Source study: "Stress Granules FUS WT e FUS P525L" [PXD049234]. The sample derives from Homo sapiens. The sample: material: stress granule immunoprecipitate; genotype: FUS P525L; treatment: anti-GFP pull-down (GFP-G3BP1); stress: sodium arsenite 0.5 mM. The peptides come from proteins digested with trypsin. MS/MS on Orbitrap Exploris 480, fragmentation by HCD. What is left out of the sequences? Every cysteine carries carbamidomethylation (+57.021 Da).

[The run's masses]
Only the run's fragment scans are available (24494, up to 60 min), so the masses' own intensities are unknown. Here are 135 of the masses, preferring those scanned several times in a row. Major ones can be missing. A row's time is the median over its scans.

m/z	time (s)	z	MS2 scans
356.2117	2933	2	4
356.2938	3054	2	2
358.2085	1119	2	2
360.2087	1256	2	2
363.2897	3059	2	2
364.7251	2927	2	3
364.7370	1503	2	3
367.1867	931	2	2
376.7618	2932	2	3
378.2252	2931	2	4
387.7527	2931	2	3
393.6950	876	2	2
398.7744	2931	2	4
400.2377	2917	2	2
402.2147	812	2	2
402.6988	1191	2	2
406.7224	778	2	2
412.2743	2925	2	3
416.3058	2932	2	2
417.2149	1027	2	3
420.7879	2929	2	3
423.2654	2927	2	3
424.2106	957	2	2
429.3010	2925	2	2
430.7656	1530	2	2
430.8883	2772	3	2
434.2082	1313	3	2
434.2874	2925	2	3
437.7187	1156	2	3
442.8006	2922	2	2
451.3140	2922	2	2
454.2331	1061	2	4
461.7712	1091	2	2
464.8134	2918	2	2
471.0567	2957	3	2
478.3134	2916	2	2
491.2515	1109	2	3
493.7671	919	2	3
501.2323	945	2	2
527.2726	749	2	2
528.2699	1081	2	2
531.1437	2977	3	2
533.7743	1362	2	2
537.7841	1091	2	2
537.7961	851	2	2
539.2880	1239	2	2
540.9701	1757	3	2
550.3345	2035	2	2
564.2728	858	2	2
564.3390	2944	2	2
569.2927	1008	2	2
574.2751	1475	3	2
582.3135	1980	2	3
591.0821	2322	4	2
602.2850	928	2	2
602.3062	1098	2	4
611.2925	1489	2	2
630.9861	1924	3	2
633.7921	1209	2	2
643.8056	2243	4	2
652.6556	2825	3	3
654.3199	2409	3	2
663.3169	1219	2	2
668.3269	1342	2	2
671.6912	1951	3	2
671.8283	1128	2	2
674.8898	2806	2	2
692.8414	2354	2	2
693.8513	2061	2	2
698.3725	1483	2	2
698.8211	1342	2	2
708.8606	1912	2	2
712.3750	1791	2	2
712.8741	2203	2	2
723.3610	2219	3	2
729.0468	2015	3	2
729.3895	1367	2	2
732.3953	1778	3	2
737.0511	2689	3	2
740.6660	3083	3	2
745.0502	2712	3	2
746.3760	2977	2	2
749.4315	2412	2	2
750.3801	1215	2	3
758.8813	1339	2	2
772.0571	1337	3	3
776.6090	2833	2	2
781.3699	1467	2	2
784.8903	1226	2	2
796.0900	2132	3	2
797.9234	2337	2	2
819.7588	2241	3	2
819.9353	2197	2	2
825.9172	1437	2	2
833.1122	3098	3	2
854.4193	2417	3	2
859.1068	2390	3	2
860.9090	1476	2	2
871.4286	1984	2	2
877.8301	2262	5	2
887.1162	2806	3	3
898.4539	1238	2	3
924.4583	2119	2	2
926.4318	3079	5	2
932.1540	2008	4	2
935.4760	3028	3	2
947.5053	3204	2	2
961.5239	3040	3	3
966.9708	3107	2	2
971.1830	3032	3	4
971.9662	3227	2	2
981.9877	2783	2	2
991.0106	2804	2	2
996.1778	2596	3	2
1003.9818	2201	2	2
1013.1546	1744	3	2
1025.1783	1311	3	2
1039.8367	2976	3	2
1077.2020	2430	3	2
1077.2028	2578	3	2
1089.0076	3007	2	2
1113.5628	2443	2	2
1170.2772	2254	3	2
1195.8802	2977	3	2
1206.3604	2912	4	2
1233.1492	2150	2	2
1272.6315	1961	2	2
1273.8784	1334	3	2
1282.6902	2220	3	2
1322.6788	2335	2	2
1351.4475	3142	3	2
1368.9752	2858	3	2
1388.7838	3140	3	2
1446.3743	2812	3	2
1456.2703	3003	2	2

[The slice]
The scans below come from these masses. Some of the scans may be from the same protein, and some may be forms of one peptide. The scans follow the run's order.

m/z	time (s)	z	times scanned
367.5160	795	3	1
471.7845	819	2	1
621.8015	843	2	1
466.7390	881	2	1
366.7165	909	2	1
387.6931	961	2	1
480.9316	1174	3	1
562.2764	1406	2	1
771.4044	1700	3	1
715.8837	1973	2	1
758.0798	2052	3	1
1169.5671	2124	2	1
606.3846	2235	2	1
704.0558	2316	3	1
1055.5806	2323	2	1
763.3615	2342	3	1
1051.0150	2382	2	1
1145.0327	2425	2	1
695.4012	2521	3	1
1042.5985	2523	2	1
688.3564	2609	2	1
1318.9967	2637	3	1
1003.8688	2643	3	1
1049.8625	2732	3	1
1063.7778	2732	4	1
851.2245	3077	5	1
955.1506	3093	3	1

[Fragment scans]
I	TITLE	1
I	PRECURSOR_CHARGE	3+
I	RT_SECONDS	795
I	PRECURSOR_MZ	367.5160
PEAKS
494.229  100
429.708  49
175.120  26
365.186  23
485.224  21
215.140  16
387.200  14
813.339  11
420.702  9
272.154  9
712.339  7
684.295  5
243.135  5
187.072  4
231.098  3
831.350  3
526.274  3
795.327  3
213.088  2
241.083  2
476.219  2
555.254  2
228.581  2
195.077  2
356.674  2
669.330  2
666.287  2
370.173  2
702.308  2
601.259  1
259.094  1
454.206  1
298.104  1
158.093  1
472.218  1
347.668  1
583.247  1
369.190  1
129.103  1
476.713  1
Annotation:
175.120 y1
387.200 y3
272.154 y4++
365.186 y6++
429.708 y7++
494.229 y8++
243.135 b2
158.093 y1-NH3
369.190 y3-H2O
370.173 y3-NH3
526.274 y4-NH3
712.339 y6-NH3
356.674 y6-NH3++
420.702 y7-H2O++
485.224 y8-H2O++
215.140 a2
187.072 int(EG)
213.088 int(PD)
231.098 int(EE-CO)
241.083 int(EE-H2O)
259.094 int(EE)
472.218 int(EGER)
Suggested sequence: IEEGERPDR [99%]
Protein: Helicase MOV-10 (MOV10, Q9HCE1)

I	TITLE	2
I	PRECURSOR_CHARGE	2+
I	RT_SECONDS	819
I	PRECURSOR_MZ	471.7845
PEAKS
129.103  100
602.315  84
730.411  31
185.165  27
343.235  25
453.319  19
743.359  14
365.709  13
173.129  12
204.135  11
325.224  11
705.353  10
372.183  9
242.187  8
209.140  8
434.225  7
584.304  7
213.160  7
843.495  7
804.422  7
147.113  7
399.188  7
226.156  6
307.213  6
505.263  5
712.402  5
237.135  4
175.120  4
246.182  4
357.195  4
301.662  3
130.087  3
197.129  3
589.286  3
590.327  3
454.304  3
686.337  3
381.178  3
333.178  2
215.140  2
Annotation:
147.113 y1
204.135 y2
333.178 y3
434.225 y4
505.263 y5
602.315 y6
301.662 y6++
730.411 y7
365.709 y7++
843.495 y8
213.160 b2
129.103 y1-H2O
130.087 y1-NH3
584.304 y6-H2O
712.402 y7-H2O
357.195 y7-NH3++
185.165 a2
226.156 int(KP)
242.187 int(LK)
399.188 int(PATE)
Suggested sequence: VLKPATEGK [99%]
Protein: ATPase family AAA domain-containing protein 3A (ATAD3A, Q9NVI7) (or a close relative)

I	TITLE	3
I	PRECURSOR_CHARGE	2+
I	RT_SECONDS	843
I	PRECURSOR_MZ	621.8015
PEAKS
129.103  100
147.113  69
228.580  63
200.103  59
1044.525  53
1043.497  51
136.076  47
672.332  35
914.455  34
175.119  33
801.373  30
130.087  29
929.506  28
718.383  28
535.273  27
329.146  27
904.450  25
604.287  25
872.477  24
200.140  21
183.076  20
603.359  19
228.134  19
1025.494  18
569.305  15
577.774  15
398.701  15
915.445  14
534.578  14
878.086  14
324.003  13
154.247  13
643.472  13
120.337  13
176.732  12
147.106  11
Annotation:
147.113 y1
535.273 y5
672.332 y6
801.373 y7
914.455 y8
1043.497 y9
200.103 b2
329.146 b3
129.103 y1-H2O
130.087 y1-NH3
1025.494 y9-H2O
577.774 y10-NH3++
183.076 b2-NH3
Suggested sequence: AQELEHSDSVK [99%]
Protein: Coiled-coil alpha-helical rod protein 1 (CCHCR1, Q8TD31)

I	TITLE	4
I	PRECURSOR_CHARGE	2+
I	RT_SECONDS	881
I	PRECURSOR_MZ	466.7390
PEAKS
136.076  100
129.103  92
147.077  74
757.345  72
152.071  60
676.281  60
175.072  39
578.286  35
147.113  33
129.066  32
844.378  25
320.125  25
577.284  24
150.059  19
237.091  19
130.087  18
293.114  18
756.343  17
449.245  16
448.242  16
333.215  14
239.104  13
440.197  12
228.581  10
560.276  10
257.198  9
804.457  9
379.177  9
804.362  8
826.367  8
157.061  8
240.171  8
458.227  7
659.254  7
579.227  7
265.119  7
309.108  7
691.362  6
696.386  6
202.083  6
Annotation:
150.059 y1
237.091 y2
579.227 y5
676.281 y6
257.198 b2
696.386 b6
659.254 y6-NH3
240.171 b2-NH3
458.227 parent-NH3++
Suggested sequence: KKPPMNSM [99%]
Protein: RNA-binding protein EWS (EWSR1, Q01844)

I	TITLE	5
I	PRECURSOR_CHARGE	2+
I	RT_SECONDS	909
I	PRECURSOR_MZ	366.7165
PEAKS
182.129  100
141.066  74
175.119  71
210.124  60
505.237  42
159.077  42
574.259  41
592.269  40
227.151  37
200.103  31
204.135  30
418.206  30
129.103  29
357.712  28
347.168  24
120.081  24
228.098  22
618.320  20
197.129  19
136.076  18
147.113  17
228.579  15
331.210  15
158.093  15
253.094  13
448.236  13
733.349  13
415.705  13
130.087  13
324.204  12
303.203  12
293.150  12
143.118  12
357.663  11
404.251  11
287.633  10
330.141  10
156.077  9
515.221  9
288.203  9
Annotation:
147.113 y1
204.135 y2
303.203 y3
404.251 y4
129.103 y1-H2O
130.087 y1-NH3
357.712 parent-H2O++
Suggested sequence: QSLTVGK [90%]
Protein: Fibronectin type-III domain-containing protein 3A (FNDC3A, Q9Y2H6)

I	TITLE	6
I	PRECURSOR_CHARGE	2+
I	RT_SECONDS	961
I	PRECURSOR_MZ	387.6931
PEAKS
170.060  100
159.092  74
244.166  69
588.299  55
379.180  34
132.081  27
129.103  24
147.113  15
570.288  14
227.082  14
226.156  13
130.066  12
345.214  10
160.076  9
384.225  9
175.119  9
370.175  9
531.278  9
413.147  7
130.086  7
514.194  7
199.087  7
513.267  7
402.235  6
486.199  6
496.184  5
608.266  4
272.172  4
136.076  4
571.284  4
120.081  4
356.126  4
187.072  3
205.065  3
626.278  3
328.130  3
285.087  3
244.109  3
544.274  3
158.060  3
Annotation:
147.113 y1
244.166 y2
345.214 y3
402.235 y4
531.278 y5
588.299 y6
244.109 b2
129.103 y1-H2O
130.086 y1-NH3
226.156 y2-H2O
384.225 y4-H2O
513.267 y5-H2O
570.288 y6-H2O
379.180 parent-NH3++
187.072 int(GE)
159.092 immonium W
Suggested sequence: WGEGTPK [99%]
Protein: Fibronectin type-III domain-containing protein 3A (FNDC3A, Q9Y2H6)

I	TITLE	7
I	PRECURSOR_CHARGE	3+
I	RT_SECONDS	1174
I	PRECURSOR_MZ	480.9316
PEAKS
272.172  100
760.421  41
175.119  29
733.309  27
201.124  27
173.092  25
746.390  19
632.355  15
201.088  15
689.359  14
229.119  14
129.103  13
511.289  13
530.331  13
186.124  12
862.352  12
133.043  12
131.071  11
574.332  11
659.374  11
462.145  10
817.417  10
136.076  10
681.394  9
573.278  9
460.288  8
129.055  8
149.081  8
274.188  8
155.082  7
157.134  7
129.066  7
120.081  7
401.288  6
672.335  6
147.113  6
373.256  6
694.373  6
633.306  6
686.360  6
Annotation: none made
Suggested sequence: no peptide assigned

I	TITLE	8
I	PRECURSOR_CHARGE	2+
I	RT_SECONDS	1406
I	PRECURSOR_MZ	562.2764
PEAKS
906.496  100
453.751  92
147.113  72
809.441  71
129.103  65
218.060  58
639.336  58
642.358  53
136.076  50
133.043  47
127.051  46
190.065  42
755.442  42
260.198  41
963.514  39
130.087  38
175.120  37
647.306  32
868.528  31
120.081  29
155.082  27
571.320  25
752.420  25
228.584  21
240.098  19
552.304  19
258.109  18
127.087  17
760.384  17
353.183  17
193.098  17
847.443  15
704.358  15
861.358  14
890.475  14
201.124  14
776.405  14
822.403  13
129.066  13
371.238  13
Annotation:
147.113 y1
260.198 y2
552.304 y4
639.336 y5
752.420 y6
809.441 y7
906.496 y8
453.751 y8++
963.514 y9
218.060 b2
129.103 y1-H2O
130.087 y1-NH3
133.043 a1
190.065 a2
127.087 int(GP-CO)
155.082 int(GP)
201.124 int(LS)
647.306 int(PGLSYE)
136.076 immonium Y
Suggested sequence: CGPGLSYEIK [99%]
Protein: Fibronectin type-III domain-containing protein 3A (FNDC3A, Q9Y2H6)

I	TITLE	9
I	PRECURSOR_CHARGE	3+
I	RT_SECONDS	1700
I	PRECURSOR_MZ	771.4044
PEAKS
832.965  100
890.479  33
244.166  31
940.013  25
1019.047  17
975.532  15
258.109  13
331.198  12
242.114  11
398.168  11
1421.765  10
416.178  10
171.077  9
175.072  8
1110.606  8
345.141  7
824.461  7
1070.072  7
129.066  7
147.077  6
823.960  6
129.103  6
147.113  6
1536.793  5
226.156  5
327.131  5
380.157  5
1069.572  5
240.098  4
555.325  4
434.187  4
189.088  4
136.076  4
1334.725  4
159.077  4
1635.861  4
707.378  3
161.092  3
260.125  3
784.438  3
Annotation: none made
Suggested sequence: unidentified

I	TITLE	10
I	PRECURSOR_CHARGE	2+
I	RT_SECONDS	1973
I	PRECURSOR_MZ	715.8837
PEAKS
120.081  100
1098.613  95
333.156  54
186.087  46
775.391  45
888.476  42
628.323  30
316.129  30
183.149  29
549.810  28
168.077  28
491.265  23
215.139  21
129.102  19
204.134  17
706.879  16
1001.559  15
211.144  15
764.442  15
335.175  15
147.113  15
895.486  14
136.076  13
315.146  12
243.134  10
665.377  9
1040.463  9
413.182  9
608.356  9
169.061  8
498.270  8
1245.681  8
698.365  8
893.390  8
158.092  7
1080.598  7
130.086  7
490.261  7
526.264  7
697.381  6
Annotation:
147.113 y1
204.134 y2
335.175 y3
491.265 y5
628.323 y6
775.391 y7
888.476 y8
1001.559 y9
1098.613 y10
549.810 y10++
1245.681 y11
186.087 b2
333.156 b3
129.102 y1-H2O
130.086 y1-NH3
168.077 b2-H2O
169.061 b2-NH3
315.146 b3-H2O
316.129 b3-NH3
413.182 b4-NH3
526.264 b5-NH3
490.261 b9-H2O++
158.092 a2
706.879 parent-H2O++
183.149 int(PI-CO)
211.144 int(PI)
608.356 int(PIIFH)
665.377 int(PIIFHG)
120.081 immonium F
Suggested sequence: QGFPIIFHGVMGK [99%]
Protein: Helicase MOV-10 (MOV10, Q9HCE1)

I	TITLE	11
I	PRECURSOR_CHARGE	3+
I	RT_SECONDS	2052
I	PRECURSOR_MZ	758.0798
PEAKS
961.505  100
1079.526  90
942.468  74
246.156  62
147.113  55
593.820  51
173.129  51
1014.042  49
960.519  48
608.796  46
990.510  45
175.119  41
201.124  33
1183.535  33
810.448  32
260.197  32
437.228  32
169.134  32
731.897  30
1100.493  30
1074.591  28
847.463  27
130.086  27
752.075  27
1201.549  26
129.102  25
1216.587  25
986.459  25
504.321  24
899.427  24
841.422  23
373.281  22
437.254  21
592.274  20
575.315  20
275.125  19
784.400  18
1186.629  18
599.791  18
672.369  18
Annotation:
175.119 y1
246.156 y2
575.315 y5
672.369 y6
731.897 y14++
810.448 b7
1014.042 b19++
752.075 parent-H2O+++
Suggested sequence: LLSRPQDALEGVVLSPSLEAR with a sodium ion in place of a proton (+21.982 Da) (unlocalised) [35%]; alternatively none of these [65%]
Protein: ATPase family AAA domain-containing protein 3A (ATAD3A, Q9NVI7), if the peptide is right

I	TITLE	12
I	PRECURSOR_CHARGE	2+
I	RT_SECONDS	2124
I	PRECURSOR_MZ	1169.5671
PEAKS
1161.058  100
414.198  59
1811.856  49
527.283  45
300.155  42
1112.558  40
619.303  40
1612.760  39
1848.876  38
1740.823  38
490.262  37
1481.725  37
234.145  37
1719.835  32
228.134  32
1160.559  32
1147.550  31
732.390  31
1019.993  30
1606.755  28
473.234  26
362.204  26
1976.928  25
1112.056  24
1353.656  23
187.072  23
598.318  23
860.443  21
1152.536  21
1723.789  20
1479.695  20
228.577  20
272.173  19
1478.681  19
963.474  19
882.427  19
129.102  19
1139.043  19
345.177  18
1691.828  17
Annotation:
234.145 y2
362.204 y3
490.262 y4
619.303 y5
732.390 y6
860.443 y7
1353.656 y11
1481.725 y12
1612.760 y13
1740.823 y14
1811.856 y15
1019.993 y17++
1112.056 y19++
187.072 b2
300.155 b3
414.198 b4
527.283 b5
598.318 b6
1478.681 b13
1606.755 b14
1719.835 b15
1848.876 b16
1976.928 b17
129.102 y1-H2O
345.177 y3-NH3
473.234 y4-NH3
1723.789 y14-NH3
1691.828 a15
1160.559 parent-H2O++
1161.058 parent-NH3++
228.134 int(LN)
1112.558 y19++ isotope
1479.695 b13 isotope
Suggested sequence: DALNLAQMQEQTLQLEQQSK + a sodium ion in place of a proton (+21.982 Da) (site open) [90%]
Protein: ATPase family AAA domain-containing protein 3A (ATAD3A, Q9NVI7) (or a close relative)

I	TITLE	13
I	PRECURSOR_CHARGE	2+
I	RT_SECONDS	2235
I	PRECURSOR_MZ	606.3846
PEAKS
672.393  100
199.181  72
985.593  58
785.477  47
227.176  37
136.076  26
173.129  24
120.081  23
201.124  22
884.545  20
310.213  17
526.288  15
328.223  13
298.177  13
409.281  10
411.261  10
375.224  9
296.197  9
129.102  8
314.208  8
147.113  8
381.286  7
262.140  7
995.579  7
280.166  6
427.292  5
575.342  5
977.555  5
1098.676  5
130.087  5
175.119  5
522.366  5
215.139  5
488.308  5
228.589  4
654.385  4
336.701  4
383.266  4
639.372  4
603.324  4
Annotation:
147.113 y1
262.140 y2
375.224 y3
488.308 y4
575.342 y5
672.393 y6
336.701 y6++
785.477 y7
884.545 y8
985.593 y9
1098.676 y10
227.176 b2
328.223 b3
427.292 b4
129.102 y1-H2O
130.087 y1-NH3
654.385 y6-H2O
310.213 b3-H2O
409.281 b4-H2O
522.366 b5-H2O
199.181 a2
173.129 int(TV-CO)
201.124 int(TV)
215.139 int(LT)
280.166 int(LPS-H2O)
296.197 int(LTV-H2O)
298.177 int(LPS)
314.208 int(LTV)
411.261 int(TVLP)
526.288 int(PSLLD)
Suggested sequence: LLTVLPSLLDK [99%]
Protein: Coiled-coil alpha-helical rod protein 1 (CCHCR1, Q8TD31)

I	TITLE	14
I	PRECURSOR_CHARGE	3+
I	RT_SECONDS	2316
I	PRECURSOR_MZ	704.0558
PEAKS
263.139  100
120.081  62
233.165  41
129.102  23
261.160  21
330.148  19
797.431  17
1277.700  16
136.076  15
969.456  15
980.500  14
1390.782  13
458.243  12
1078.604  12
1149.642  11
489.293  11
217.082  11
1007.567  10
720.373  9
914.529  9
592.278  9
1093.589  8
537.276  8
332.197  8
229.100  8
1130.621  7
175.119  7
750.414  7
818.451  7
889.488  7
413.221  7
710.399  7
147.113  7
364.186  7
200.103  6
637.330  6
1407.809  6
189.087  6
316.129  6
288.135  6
Annotation:
263.139 y2
364.186 y3
592.278 y5
720.373 y6
261.160 b2
332.197 b3
710.399 b7
797.431 b8
1007.567 b10
1078.604 b11
1149.642 b12
1277.700 b13
1390.782 b14
233.165 a2
200.103 int(AQ)
229.100 int(PM)
330.148 int(PMT)
458.243 int(KPMT)
120.081 immonium F
Suggested sequence: FLAAVAHSPLAAQLKPMTPF [99%]
Protein: Helicase MOV-10 (MOV10, Q9HCE1)

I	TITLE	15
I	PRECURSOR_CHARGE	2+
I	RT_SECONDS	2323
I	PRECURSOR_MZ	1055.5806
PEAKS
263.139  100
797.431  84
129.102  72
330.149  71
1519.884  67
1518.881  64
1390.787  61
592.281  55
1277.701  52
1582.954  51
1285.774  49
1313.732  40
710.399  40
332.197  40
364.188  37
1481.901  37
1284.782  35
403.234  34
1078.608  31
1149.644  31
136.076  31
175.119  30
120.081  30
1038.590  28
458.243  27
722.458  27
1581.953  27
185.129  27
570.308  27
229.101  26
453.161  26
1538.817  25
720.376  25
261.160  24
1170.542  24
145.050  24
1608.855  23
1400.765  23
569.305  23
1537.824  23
Same neutral mass as scan 14, at another charge and at about the same time. Shared peaks include that scan's b11, b12, b13, b14, y2, y3, y5 and y6.
Annotation:
263.139 y2
364.188 y3
592.281 y5
720.376 y6
1313.732 y12
1400.765 y13
1537.824 y14
1608.855 y15
261.160 b2
332.197 b3
403.234 b4
710.399 b7
797.431 b8
1078.608 b11
1149.644 b12
1277.701 b13
1390.787 b14
1518.881 b15
185.129 int(LA)
229.101 int(PM)
330.149 int(PMT)
458.243 int(KPMT)
120.081 immonium F
1519.884 b15 isotope
1538.817 y14 isotope
Suggested sequence: FLAAVAHSPLAAQLKPMTPF [99%]
Protein: Helicase MOV-10 (MOV10, Q9HCE1)

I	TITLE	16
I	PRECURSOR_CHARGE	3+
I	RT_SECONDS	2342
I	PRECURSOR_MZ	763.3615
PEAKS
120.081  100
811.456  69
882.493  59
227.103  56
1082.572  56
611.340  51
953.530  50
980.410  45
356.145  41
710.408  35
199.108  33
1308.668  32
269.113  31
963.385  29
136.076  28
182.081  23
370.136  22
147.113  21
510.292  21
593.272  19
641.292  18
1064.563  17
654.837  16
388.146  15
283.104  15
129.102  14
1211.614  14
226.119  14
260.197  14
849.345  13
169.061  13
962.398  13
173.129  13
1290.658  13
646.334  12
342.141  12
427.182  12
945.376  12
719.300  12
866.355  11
Annotation:
147.113 y1
260.197 y2
510.292 y4
611.340 y5
710.408 y6
811.456 y7
882.493 y8
953.530 y9
1082.572 y10
1211.614 y11
1308.668 y12
654.837 y12++
388.146 b4
719.300 b7
980.410 b9
129.102 y1-H2O
1064.563 y10-H2O
1290.658 y12-H2O
169.061 b2-H2O
283.104 b3-H2O
370.136 b4-H2O
849.345 b8-NH3
962.398 b9-H2O
963.385 b9-NH3
199.108 int(PE-CO)
227.103 int(PE)
356.145 int(PEE)
427.182 int(PEEA)
593.272 int(PSFFN)
120.081 immonium F
136.076 immonium Y
Suggested sequence: EGNSPSFFNPEEAATVTSYLK [99%]
Protein: Helicase MOV-10 (MOV10, Q9HCE1)

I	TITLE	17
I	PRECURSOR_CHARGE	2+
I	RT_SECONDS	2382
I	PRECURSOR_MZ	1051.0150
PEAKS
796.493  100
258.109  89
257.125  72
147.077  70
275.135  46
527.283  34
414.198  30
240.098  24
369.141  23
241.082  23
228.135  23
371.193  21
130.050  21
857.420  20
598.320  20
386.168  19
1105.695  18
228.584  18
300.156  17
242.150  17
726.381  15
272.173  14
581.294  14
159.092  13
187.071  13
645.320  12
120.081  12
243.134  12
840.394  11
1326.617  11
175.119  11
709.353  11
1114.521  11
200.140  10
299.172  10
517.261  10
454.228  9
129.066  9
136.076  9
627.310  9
Relative to scan 12, the neutral mass is about 237.10 Da lighter. The peaks in common include scan 12's b2, b3, b4, b5 and b6.
Annotation:
147.077 y1
275.135 y2
517.261 y4
645.320 y5
187.071 b2
300.156 b3
414.198 b4
527.283 b5
598.320 b6
726.381 b7
857.420 b8
1114.521 b10
129.066 y1-H2O
130.050 y1-NH3
257.125 y2-H2O
258.109 y2-NH3
386.168 y3-H2O
627.310 y5-H2O
581.294 b6-NH3
709.353 b7-NH3
840.394 b8-NH3
200.140 int(LN-CO)
228.135 int(LN)
242.150 int(LQ)
243.134 int(LE)
299.172 int(ALN)
371.193 int(QLE)
Suggested sequence: DALNLAQMQEQTLQLEQQ [99%]
Protein: ATPase family AAA domain-containing protein 3A (ATAD3A, Q9NVI7) (or a close relative)

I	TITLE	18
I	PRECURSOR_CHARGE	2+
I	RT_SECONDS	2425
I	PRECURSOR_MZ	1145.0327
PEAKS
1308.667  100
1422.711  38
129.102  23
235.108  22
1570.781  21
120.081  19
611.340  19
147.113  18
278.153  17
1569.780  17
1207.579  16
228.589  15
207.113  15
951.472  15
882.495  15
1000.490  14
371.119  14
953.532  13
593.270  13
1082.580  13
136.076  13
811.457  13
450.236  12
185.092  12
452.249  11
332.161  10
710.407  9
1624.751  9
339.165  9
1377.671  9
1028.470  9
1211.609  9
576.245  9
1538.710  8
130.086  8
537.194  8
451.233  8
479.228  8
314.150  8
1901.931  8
Compared with scan 16, this peptide measures about 0.99 Da heavier. Shared peaks include scan 16's y5, y6, y7, y8, y9, y10, y11 and y12.
Annotation:
147.113 y1
611.340 y5
710.407 y6
811.457 y7
882.495 y8
953.532 y9
1082.580 y10
1211.609 y11
1308.667 y12
1422.711 y13
1569.780 y14
129.102 y1-H2O
130.086 y1-NH3
371.119 b4-H2O
185.092 int(SP)
207.113 int(SF-CO)
235.108 int(SF)
314.150 int(PSF-H2O)
332.161 int(PSF)
479.228 int(PSFF)
593.270 int(PSFFN)
120.081 immonium F
136.076 immonium Y
1570.781 y14 isotope
Suggested sequence: EGN(+0.98)SPSFFNPEEAATVTSYLK [70%]; alternatively none of these [30%]
Protein: Helicase MOV-10 (MOV10, Q9HCE1), if the peptide is right

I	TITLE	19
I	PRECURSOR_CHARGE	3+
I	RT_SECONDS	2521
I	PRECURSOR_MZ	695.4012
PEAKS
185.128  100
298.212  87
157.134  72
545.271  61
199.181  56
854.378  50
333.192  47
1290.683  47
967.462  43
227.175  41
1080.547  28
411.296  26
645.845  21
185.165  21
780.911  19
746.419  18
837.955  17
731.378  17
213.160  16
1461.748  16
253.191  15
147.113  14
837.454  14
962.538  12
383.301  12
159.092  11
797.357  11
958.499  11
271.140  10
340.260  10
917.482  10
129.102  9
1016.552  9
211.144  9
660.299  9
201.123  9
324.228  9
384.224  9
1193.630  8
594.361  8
Annotation:
147.113 y1
333.192 y2
545.271 y4
660.299 y5
797.357 y6
854.378 y7
967.462 y8
1080.547 y9
1193.630 y10
1290.683 y11
645.845 y11++
1461.748 y13
731.378 y13++
780.911 y14++
837.454 y15++
185.128 b2
298.212 b3
411.296 b4
129.102 y1-H2O
157.134 a2
383.301 a4
185.165 int(IV-CO)
199.181 int(LL-CO)
211.144 int(PL)
213.160 int(IV)
227.175 int(LL)
271.140 int(VGN)
324.228 int(PLL)
340.260 int(LLI)
384.224 int(IVGN)
159.092 immonium W
837.955 y15++ isotope
Suggested sequence: ALLIIVGNPLLLGHDPDWK [99%]
Protein: Helicase MOV-10 (MOV10, Q9HCE1)

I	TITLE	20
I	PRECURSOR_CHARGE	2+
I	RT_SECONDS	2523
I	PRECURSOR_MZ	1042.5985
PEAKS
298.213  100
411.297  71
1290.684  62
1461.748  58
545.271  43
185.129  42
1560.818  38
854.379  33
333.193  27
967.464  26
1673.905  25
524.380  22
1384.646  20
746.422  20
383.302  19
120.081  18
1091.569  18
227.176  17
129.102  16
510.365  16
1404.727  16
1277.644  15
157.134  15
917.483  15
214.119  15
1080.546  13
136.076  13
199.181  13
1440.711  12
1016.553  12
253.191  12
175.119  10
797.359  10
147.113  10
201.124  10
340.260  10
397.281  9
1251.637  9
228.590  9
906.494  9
Same neutral mass as scan 19, in a different charge state and at about the same time. The peaks in common include scan 19's y2, y4, y6, y7, y8, y9, y11 and y13.
Annotation:
147.113 y1
333.193 y2
545.271 y4
797.359 y6
854.379 y7
967.464 y8
1080.546 y9
1290.684 y11
1404.727 y12
1461.748 y13
1560.818 y14
1673.905 y15
185.129 b2
298.213 b3
411.297 b4
524.380 b5
129.102 y1-H2O
157.134 a2
383.302 a4
199.181 int(LL-CO)
227.176 int(LL)
340.260 int(LLI)
397.281 int(LLLG)
Suggested sequence: ALLIIVGNPLLLGHDPDWK [99%]
Protein: Helicase MOV-10 (MOV10, Q9HCE1)

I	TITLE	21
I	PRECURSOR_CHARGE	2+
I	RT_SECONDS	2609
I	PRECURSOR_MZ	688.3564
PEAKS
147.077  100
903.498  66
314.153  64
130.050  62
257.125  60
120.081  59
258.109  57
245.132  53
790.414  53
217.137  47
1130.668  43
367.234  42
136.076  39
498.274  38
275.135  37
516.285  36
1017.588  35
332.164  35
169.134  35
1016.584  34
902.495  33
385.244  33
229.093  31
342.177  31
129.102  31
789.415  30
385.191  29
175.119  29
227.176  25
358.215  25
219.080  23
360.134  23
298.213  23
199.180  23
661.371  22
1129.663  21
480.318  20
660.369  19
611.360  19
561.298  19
Annotation:
147.077 y1
275.135 y2
219.080 b2
332.164 b3
516.285 b5
130.050 y1-NH3
257.125 y2-H2O
258.109 y2-NH3
314.153 b3-H2O
498.274 b5-H2O
611.360 b6-H2O
298.213 int(ILA)
342.177 int(INN)
360.134 int(NNM)
385.244 int(SILA)
Suggested sequence: MSILAIINNMQQ [90%]
Protein: CCR4-NOT transcription complex subunit 8 (CNOT8, Q9UFF9)
Probably mixed in: LMLLLEVISGER (2+, m/z 686.90): y1 175.119, b2 245.132, b3 358.215, y5 561.298, y6 660.369, y7 789.415, y8 902.495

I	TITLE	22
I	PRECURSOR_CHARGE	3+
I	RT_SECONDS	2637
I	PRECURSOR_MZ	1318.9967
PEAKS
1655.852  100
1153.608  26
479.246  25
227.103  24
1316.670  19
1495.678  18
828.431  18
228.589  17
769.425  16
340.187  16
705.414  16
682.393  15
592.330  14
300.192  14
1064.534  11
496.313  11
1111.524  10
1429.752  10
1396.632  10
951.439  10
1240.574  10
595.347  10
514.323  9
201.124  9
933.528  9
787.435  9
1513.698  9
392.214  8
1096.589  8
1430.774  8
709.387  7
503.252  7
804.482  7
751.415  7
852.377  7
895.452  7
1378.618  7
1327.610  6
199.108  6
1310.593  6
Annotation:
392.214 y4
479.246 y5
592.330 y6
705.414 y7
804.482 y8
933.528 y9
1096.589 y10
1153.608 y11
1316.670 y12
1429.752 y13
1655.852 y15
828.431 y15++
201.124 b2
300.192 b3
514.323 b5
787.435 b7
496.313 b5-H2O
682.393 b6-H2O
769.425 b7-H2O
199.108 int(PE-CO)
227.103 int(PE)
340.187 int(PEL)
503.252 int(PELY)
595.347 int(PPSSLI)
Suggested sequence: TVVLTWSPPSSLINGETDESSVPELYGYEVLISSTGK [90%]
Protein: Fibronectin type-III domain-containing protein 3A (FNDC3A, Q9Y2H6)

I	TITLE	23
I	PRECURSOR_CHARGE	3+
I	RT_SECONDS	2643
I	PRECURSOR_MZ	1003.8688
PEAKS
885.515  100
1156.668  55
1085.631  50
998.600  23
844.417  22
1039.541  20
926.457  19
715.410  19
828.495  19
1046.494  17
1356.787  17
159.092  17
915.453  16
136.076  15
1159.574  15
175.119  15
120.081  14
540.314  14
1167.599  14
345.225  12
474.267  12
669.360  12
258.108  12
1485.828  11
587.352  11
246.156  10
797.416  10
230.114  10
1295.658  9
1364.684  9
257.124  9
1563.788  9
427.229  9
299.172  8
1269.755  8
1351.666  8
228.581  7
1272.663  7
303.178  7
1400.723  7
Annotation:
175.119 y1
246.156 y2
345.225 y3
474.267 y4
587.352 y5
715.410 y6
828.495 y7
885.515 y8
998.600 y9
1085.631 y10
1156.668 y11
1269.755 y12
1356.787 y13
1485.828 y14
299.172 b3
427.229 b4
540.314 b5
669.360 b6
797.416 b7
926.457 b8
1039.541 b9
1167.599 b10
1295.658 b11
230.114 int(QT)
257.124 int(QQ)
258.108 int(EQ)
Suggested sequence: VAQQLEQELQQTQESLASLGLQLEVAR [99%]
Protein: Coiled-coil alpha-helical rod protein 1 (CCHCR1, Q8TD31)

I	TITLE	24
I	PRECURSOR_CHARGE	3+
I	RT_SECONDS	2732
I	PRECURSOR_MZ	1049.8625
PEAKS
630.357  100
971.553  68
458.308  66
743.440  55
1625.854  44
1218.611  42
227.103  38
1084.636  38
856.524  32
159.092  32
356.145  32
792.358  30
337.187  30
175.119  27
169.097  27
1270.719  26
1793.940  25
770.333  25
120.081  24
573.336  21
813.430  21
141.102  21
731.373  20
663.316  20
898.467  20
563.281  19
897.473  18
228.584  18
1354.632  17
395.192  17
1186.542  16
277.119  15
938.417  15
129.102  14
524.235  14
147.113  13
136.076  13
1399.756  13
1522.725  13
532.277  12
Annotation:
175.119 y1
458.308 y4
573.336 y5
630.357 y6
743.440 y7
856.524 y8
971.553 y9
1084.636 y10
1270.719 y11
1399.756 y12
1625.854 y14
813.430 y14++
1793.940 y16
897.473 y16++
277.119 b2
532.277 b5
663.316 b6
792.358 b7
1186.542 b11
1354.632 b13
1522.725 b15
141.102 int(PA-CO)
169.097 int(PA)
227.103 int(EP)
337.187 int(PAPA)
356.145 int(EPE)
395.192 int(PEPA)
524.235 int(PAPEE)
563.281 int(PEPAPA)
770.333 int(PEEWLD)
120.081 immonium F
159.092 immonium W
Suggested sequence: EFLAAMEPEPAPAPAPEEWLDILGN(+0.98)GLLR [98%]
Protein: Peptidyl-prolyl cis-trans isomerase FKBP8 (FKBP8, Q14318)

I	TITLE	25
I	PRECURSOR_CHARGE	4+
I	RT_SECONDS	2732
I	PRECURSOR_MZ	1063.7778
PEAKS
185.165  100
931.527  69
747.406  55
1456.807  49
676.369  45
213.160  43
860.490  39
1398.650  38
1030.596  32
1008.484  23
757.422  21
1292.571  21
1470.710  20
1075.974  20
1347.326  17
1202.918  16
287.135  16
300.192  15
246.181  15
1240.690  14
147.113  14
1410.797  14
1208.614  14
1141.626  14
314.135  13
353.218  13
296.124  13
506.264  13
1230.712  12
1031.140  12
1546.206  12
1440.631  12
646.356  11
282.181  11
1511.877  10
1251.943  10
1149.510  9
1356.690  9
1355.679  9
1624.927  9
Annotation:
147.113 y1
246.181 y2
506.264 y4
676.369 y6
747.406 y7
860.490 y8
931.527 y9
1030.596 y10
1230.712 y12
1456.807 y14
1202.918 y32+++
1251.943 y33+++
1347.326 y36+++
213.160 b2
300.192 b3
646.356 b6
1356.690 b12
1398.650 b24++
282.181 b3-H2O
353.218 b4-H2O
1546.206 b27-H2O++
185.165 a2
287.135 int(SAQ)
296.124 int(PES-H2O)
314.135 int(PES)
Suggested sequence: LVSAQFPIDHFTHIFIDEAGHCMEPESLVAIAGLMEVK [90%]
Protein: Helicase MOV-10 (MOV10, Q9HCE1)

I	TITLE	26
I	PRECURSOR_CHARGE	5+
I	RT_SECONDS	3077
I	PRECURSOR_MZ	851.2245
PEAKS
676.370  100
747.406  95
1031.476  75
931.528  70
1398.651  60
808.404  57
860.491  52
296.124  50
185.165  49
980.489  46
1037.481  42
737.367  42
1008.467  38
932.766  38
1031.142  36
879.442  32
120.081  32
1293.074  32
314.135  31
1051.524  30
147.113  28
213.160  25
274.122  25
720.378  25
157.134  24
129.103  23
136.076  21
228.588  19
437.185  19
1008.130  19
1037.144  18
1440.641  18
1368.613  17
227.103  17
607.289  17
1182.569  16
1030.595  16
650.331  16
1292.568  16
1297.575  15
Same neutral mass as scan 25, in a different charge state, but 6 min later. The peaks in common include that scan's b2, b24++, y1, y6, y7, y8, y9 and y10.
Annotation:
147.113 y1
676.370 y6
747.406 y7
860.491 y8
931.528 y9
1030.595 y10
213.160 b2
1398.651 b24++
932.766 b24+++
1008.130 b26+++
1037.144 b27+++
129.103 y1-H2O
185.165 a2
227.103 int(EP)
296.124 int(PES-H2O)
314.135 int(PES)
120.081 immonium F
1008.467 b26+++ isotope
1037.481 b27+++ isotope
Suggested sequence: LVSAQFPIDHFTHIFIDEAGHCMEPESLVAIAGLMEVK [90%]
Protein: Helicase MOV-10 (MOV10, Q9HCE1)
Probably mixed in: LCYVALDFEQEMATAASSSSLEK (3+, m/z 850.73): b2 274.122, b3 437.185, b5 607.289, y6 650.331, b6 720.378, y7 737.367, y8 808.404, y9 879.442, y10 980.489, y11 1051.524, y12 1182.569, b11 1368.613

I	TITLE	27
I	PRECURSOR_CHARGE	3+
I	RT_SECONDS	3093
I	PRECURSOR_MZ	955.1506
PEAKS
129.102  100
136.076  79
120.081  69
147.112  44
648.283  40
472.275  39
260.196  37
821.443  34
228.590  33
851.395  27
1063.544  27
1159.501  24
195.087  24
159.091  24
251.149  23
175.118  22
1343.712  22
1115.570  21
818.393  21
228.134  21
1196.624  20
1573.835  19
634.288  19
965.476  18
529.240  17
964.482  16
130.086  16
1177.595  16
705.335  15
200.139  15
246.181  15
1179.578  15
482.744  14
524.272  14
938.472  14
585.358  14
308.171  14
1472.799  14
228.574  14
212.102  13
Annotation:
147.112 y1
246.181 y2
524.272 y4
821.443 y7
1115.570 y9
648.283 b10++
818.393 b13++
129.102 y1-H2O
130.086 y1-NH3
120.081 immonium F
136.076 immonium Y
Suggested sequence: LPEEEHEFFHILNLFFPSIYDVK [90%]
Protein: CCR4-NOT transcription complex subunit 8 (CNOT8, Q9UFF9)

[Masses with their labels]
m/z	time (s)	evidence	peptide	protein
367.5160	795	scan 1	IEEGERPDR	MOV10
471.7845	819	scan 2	VLKPATEGK	ATAD3A (or a close relative)
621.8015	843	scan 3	AQELEHSDSVK	CCHCR1
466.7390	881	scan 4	KKPPMNSM	EWSR1
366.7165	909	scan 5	QSLTVGK	FNDC3A
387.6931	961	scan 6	WGEGTPK	FNDC3A
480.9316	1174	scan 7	not assigned	-
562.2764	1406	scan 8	CGPGLSYEIK	FNDC3A
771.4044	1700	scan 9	not assigned	-
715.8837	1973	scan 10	QGFPIIFHGVMGK	MOV10
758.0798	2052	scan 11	LLSRPQDALEGVVLSPSLEAR, carrying a sodium ion in place of a proton (+21.982 Da) at an undetermined site (only a guess)	ATAD3A, if the peptide is right
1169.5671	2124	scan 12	DALNLAQMQEQTLQLEQQSK + a sodium ion in place of a proton (+21.982 Da) (site open)	ATAD3A (or a close relative)
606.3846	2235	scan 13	LLTVLPSLLDK	CCHCR1
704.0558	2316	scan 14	FLAAVAHSPLAAQLKPMTPF	MOV10
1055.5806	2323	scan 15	FLAAVAHSPLAAQLKPMTPF	MOV10
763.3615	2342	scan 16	EGNSPSFFNPEEAATVTSYLK	MOV10
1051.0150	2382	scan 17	DALNLAQMQEQTLQLEQQ	ATAD3A (or a close relative)
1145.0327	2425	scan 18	EGN(+0.98)SPSFFNPEEAATVTSYLK (uncertain)	MOV10, if the peptide is right
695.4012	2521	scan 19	ALLIIVGNPLLLGHDPDWK	MOV10
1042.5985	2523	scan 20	ALLIIVGNPLLLGHDPDWK	MOV10
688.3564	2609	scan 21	MSILAIINNMQQ	CNOT8
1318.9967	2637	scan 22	TVVLTWSPPSSLINGETDESSVPELYGYEVLISSTGK	FNDC3A
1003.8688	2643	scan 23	VAQQLEQELQQTQESLASLGLQLEVAR	CCHCR1
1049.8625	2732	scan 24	EFLAAMEPEPAPAPAPEEWLDILGN(+0.98)GLLR	FKBP8
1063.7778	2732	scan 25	LVSAQFPIDHFTHIFIDEAGHCMEPESLVAIAGLMEVK	MOV10
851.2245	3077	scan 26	LVSAQFPIDHFTHIFIDEAGHCMEPESLVAIAGLMEVK	MOV10
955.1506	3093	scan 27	LPEEEHEFFHILNLFFPSIYDVK	CNOT8

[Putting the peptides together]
- Scans 1, 10, 14, 15, 16, 19, 20, 25 and 26: 6 peptides of Helicase MOV-10 (MOV10, Q9HCE1). These scans cover residues 237-256, 271-279, 629-666, 772-784, 788-808 and 914-932 of its 1003 residues. Scan 18 may belong here too.
- Scans 2, 12 and 17: 3 peptides of ATPase family AAA domain-containing protein 3A (ATAD3A, Q9NVI7). These scans cover residues 73-92 and 493-501 of its 586 residues. Each could also come from a close relative. Scan 11 may belong here too.
- Scans 3, 13 and 23: 3 peptides of Coiled-coil alpha-helical rod protein 1 (CCHCR1, Q8TD31). These scans cover residues 350-360, 547-573 and 701-711 of its 782 residues.
- Scans 5, 6, 8 and 22: 4 peptides of Fibronectin type-III domain-containing protein 3A (FNDC3A, Q9Y2H6). These scans cover residues 281-317, 808-817, 903-909 and 971-977 of its 1198 residues.
- Scans 21 and 27: 2 peptides of CCR4-NOT transcription complex subunit 8 (CNOT8, Q9UFF9). These scans cover residues 174-196 and 281-292 of its 292 residues.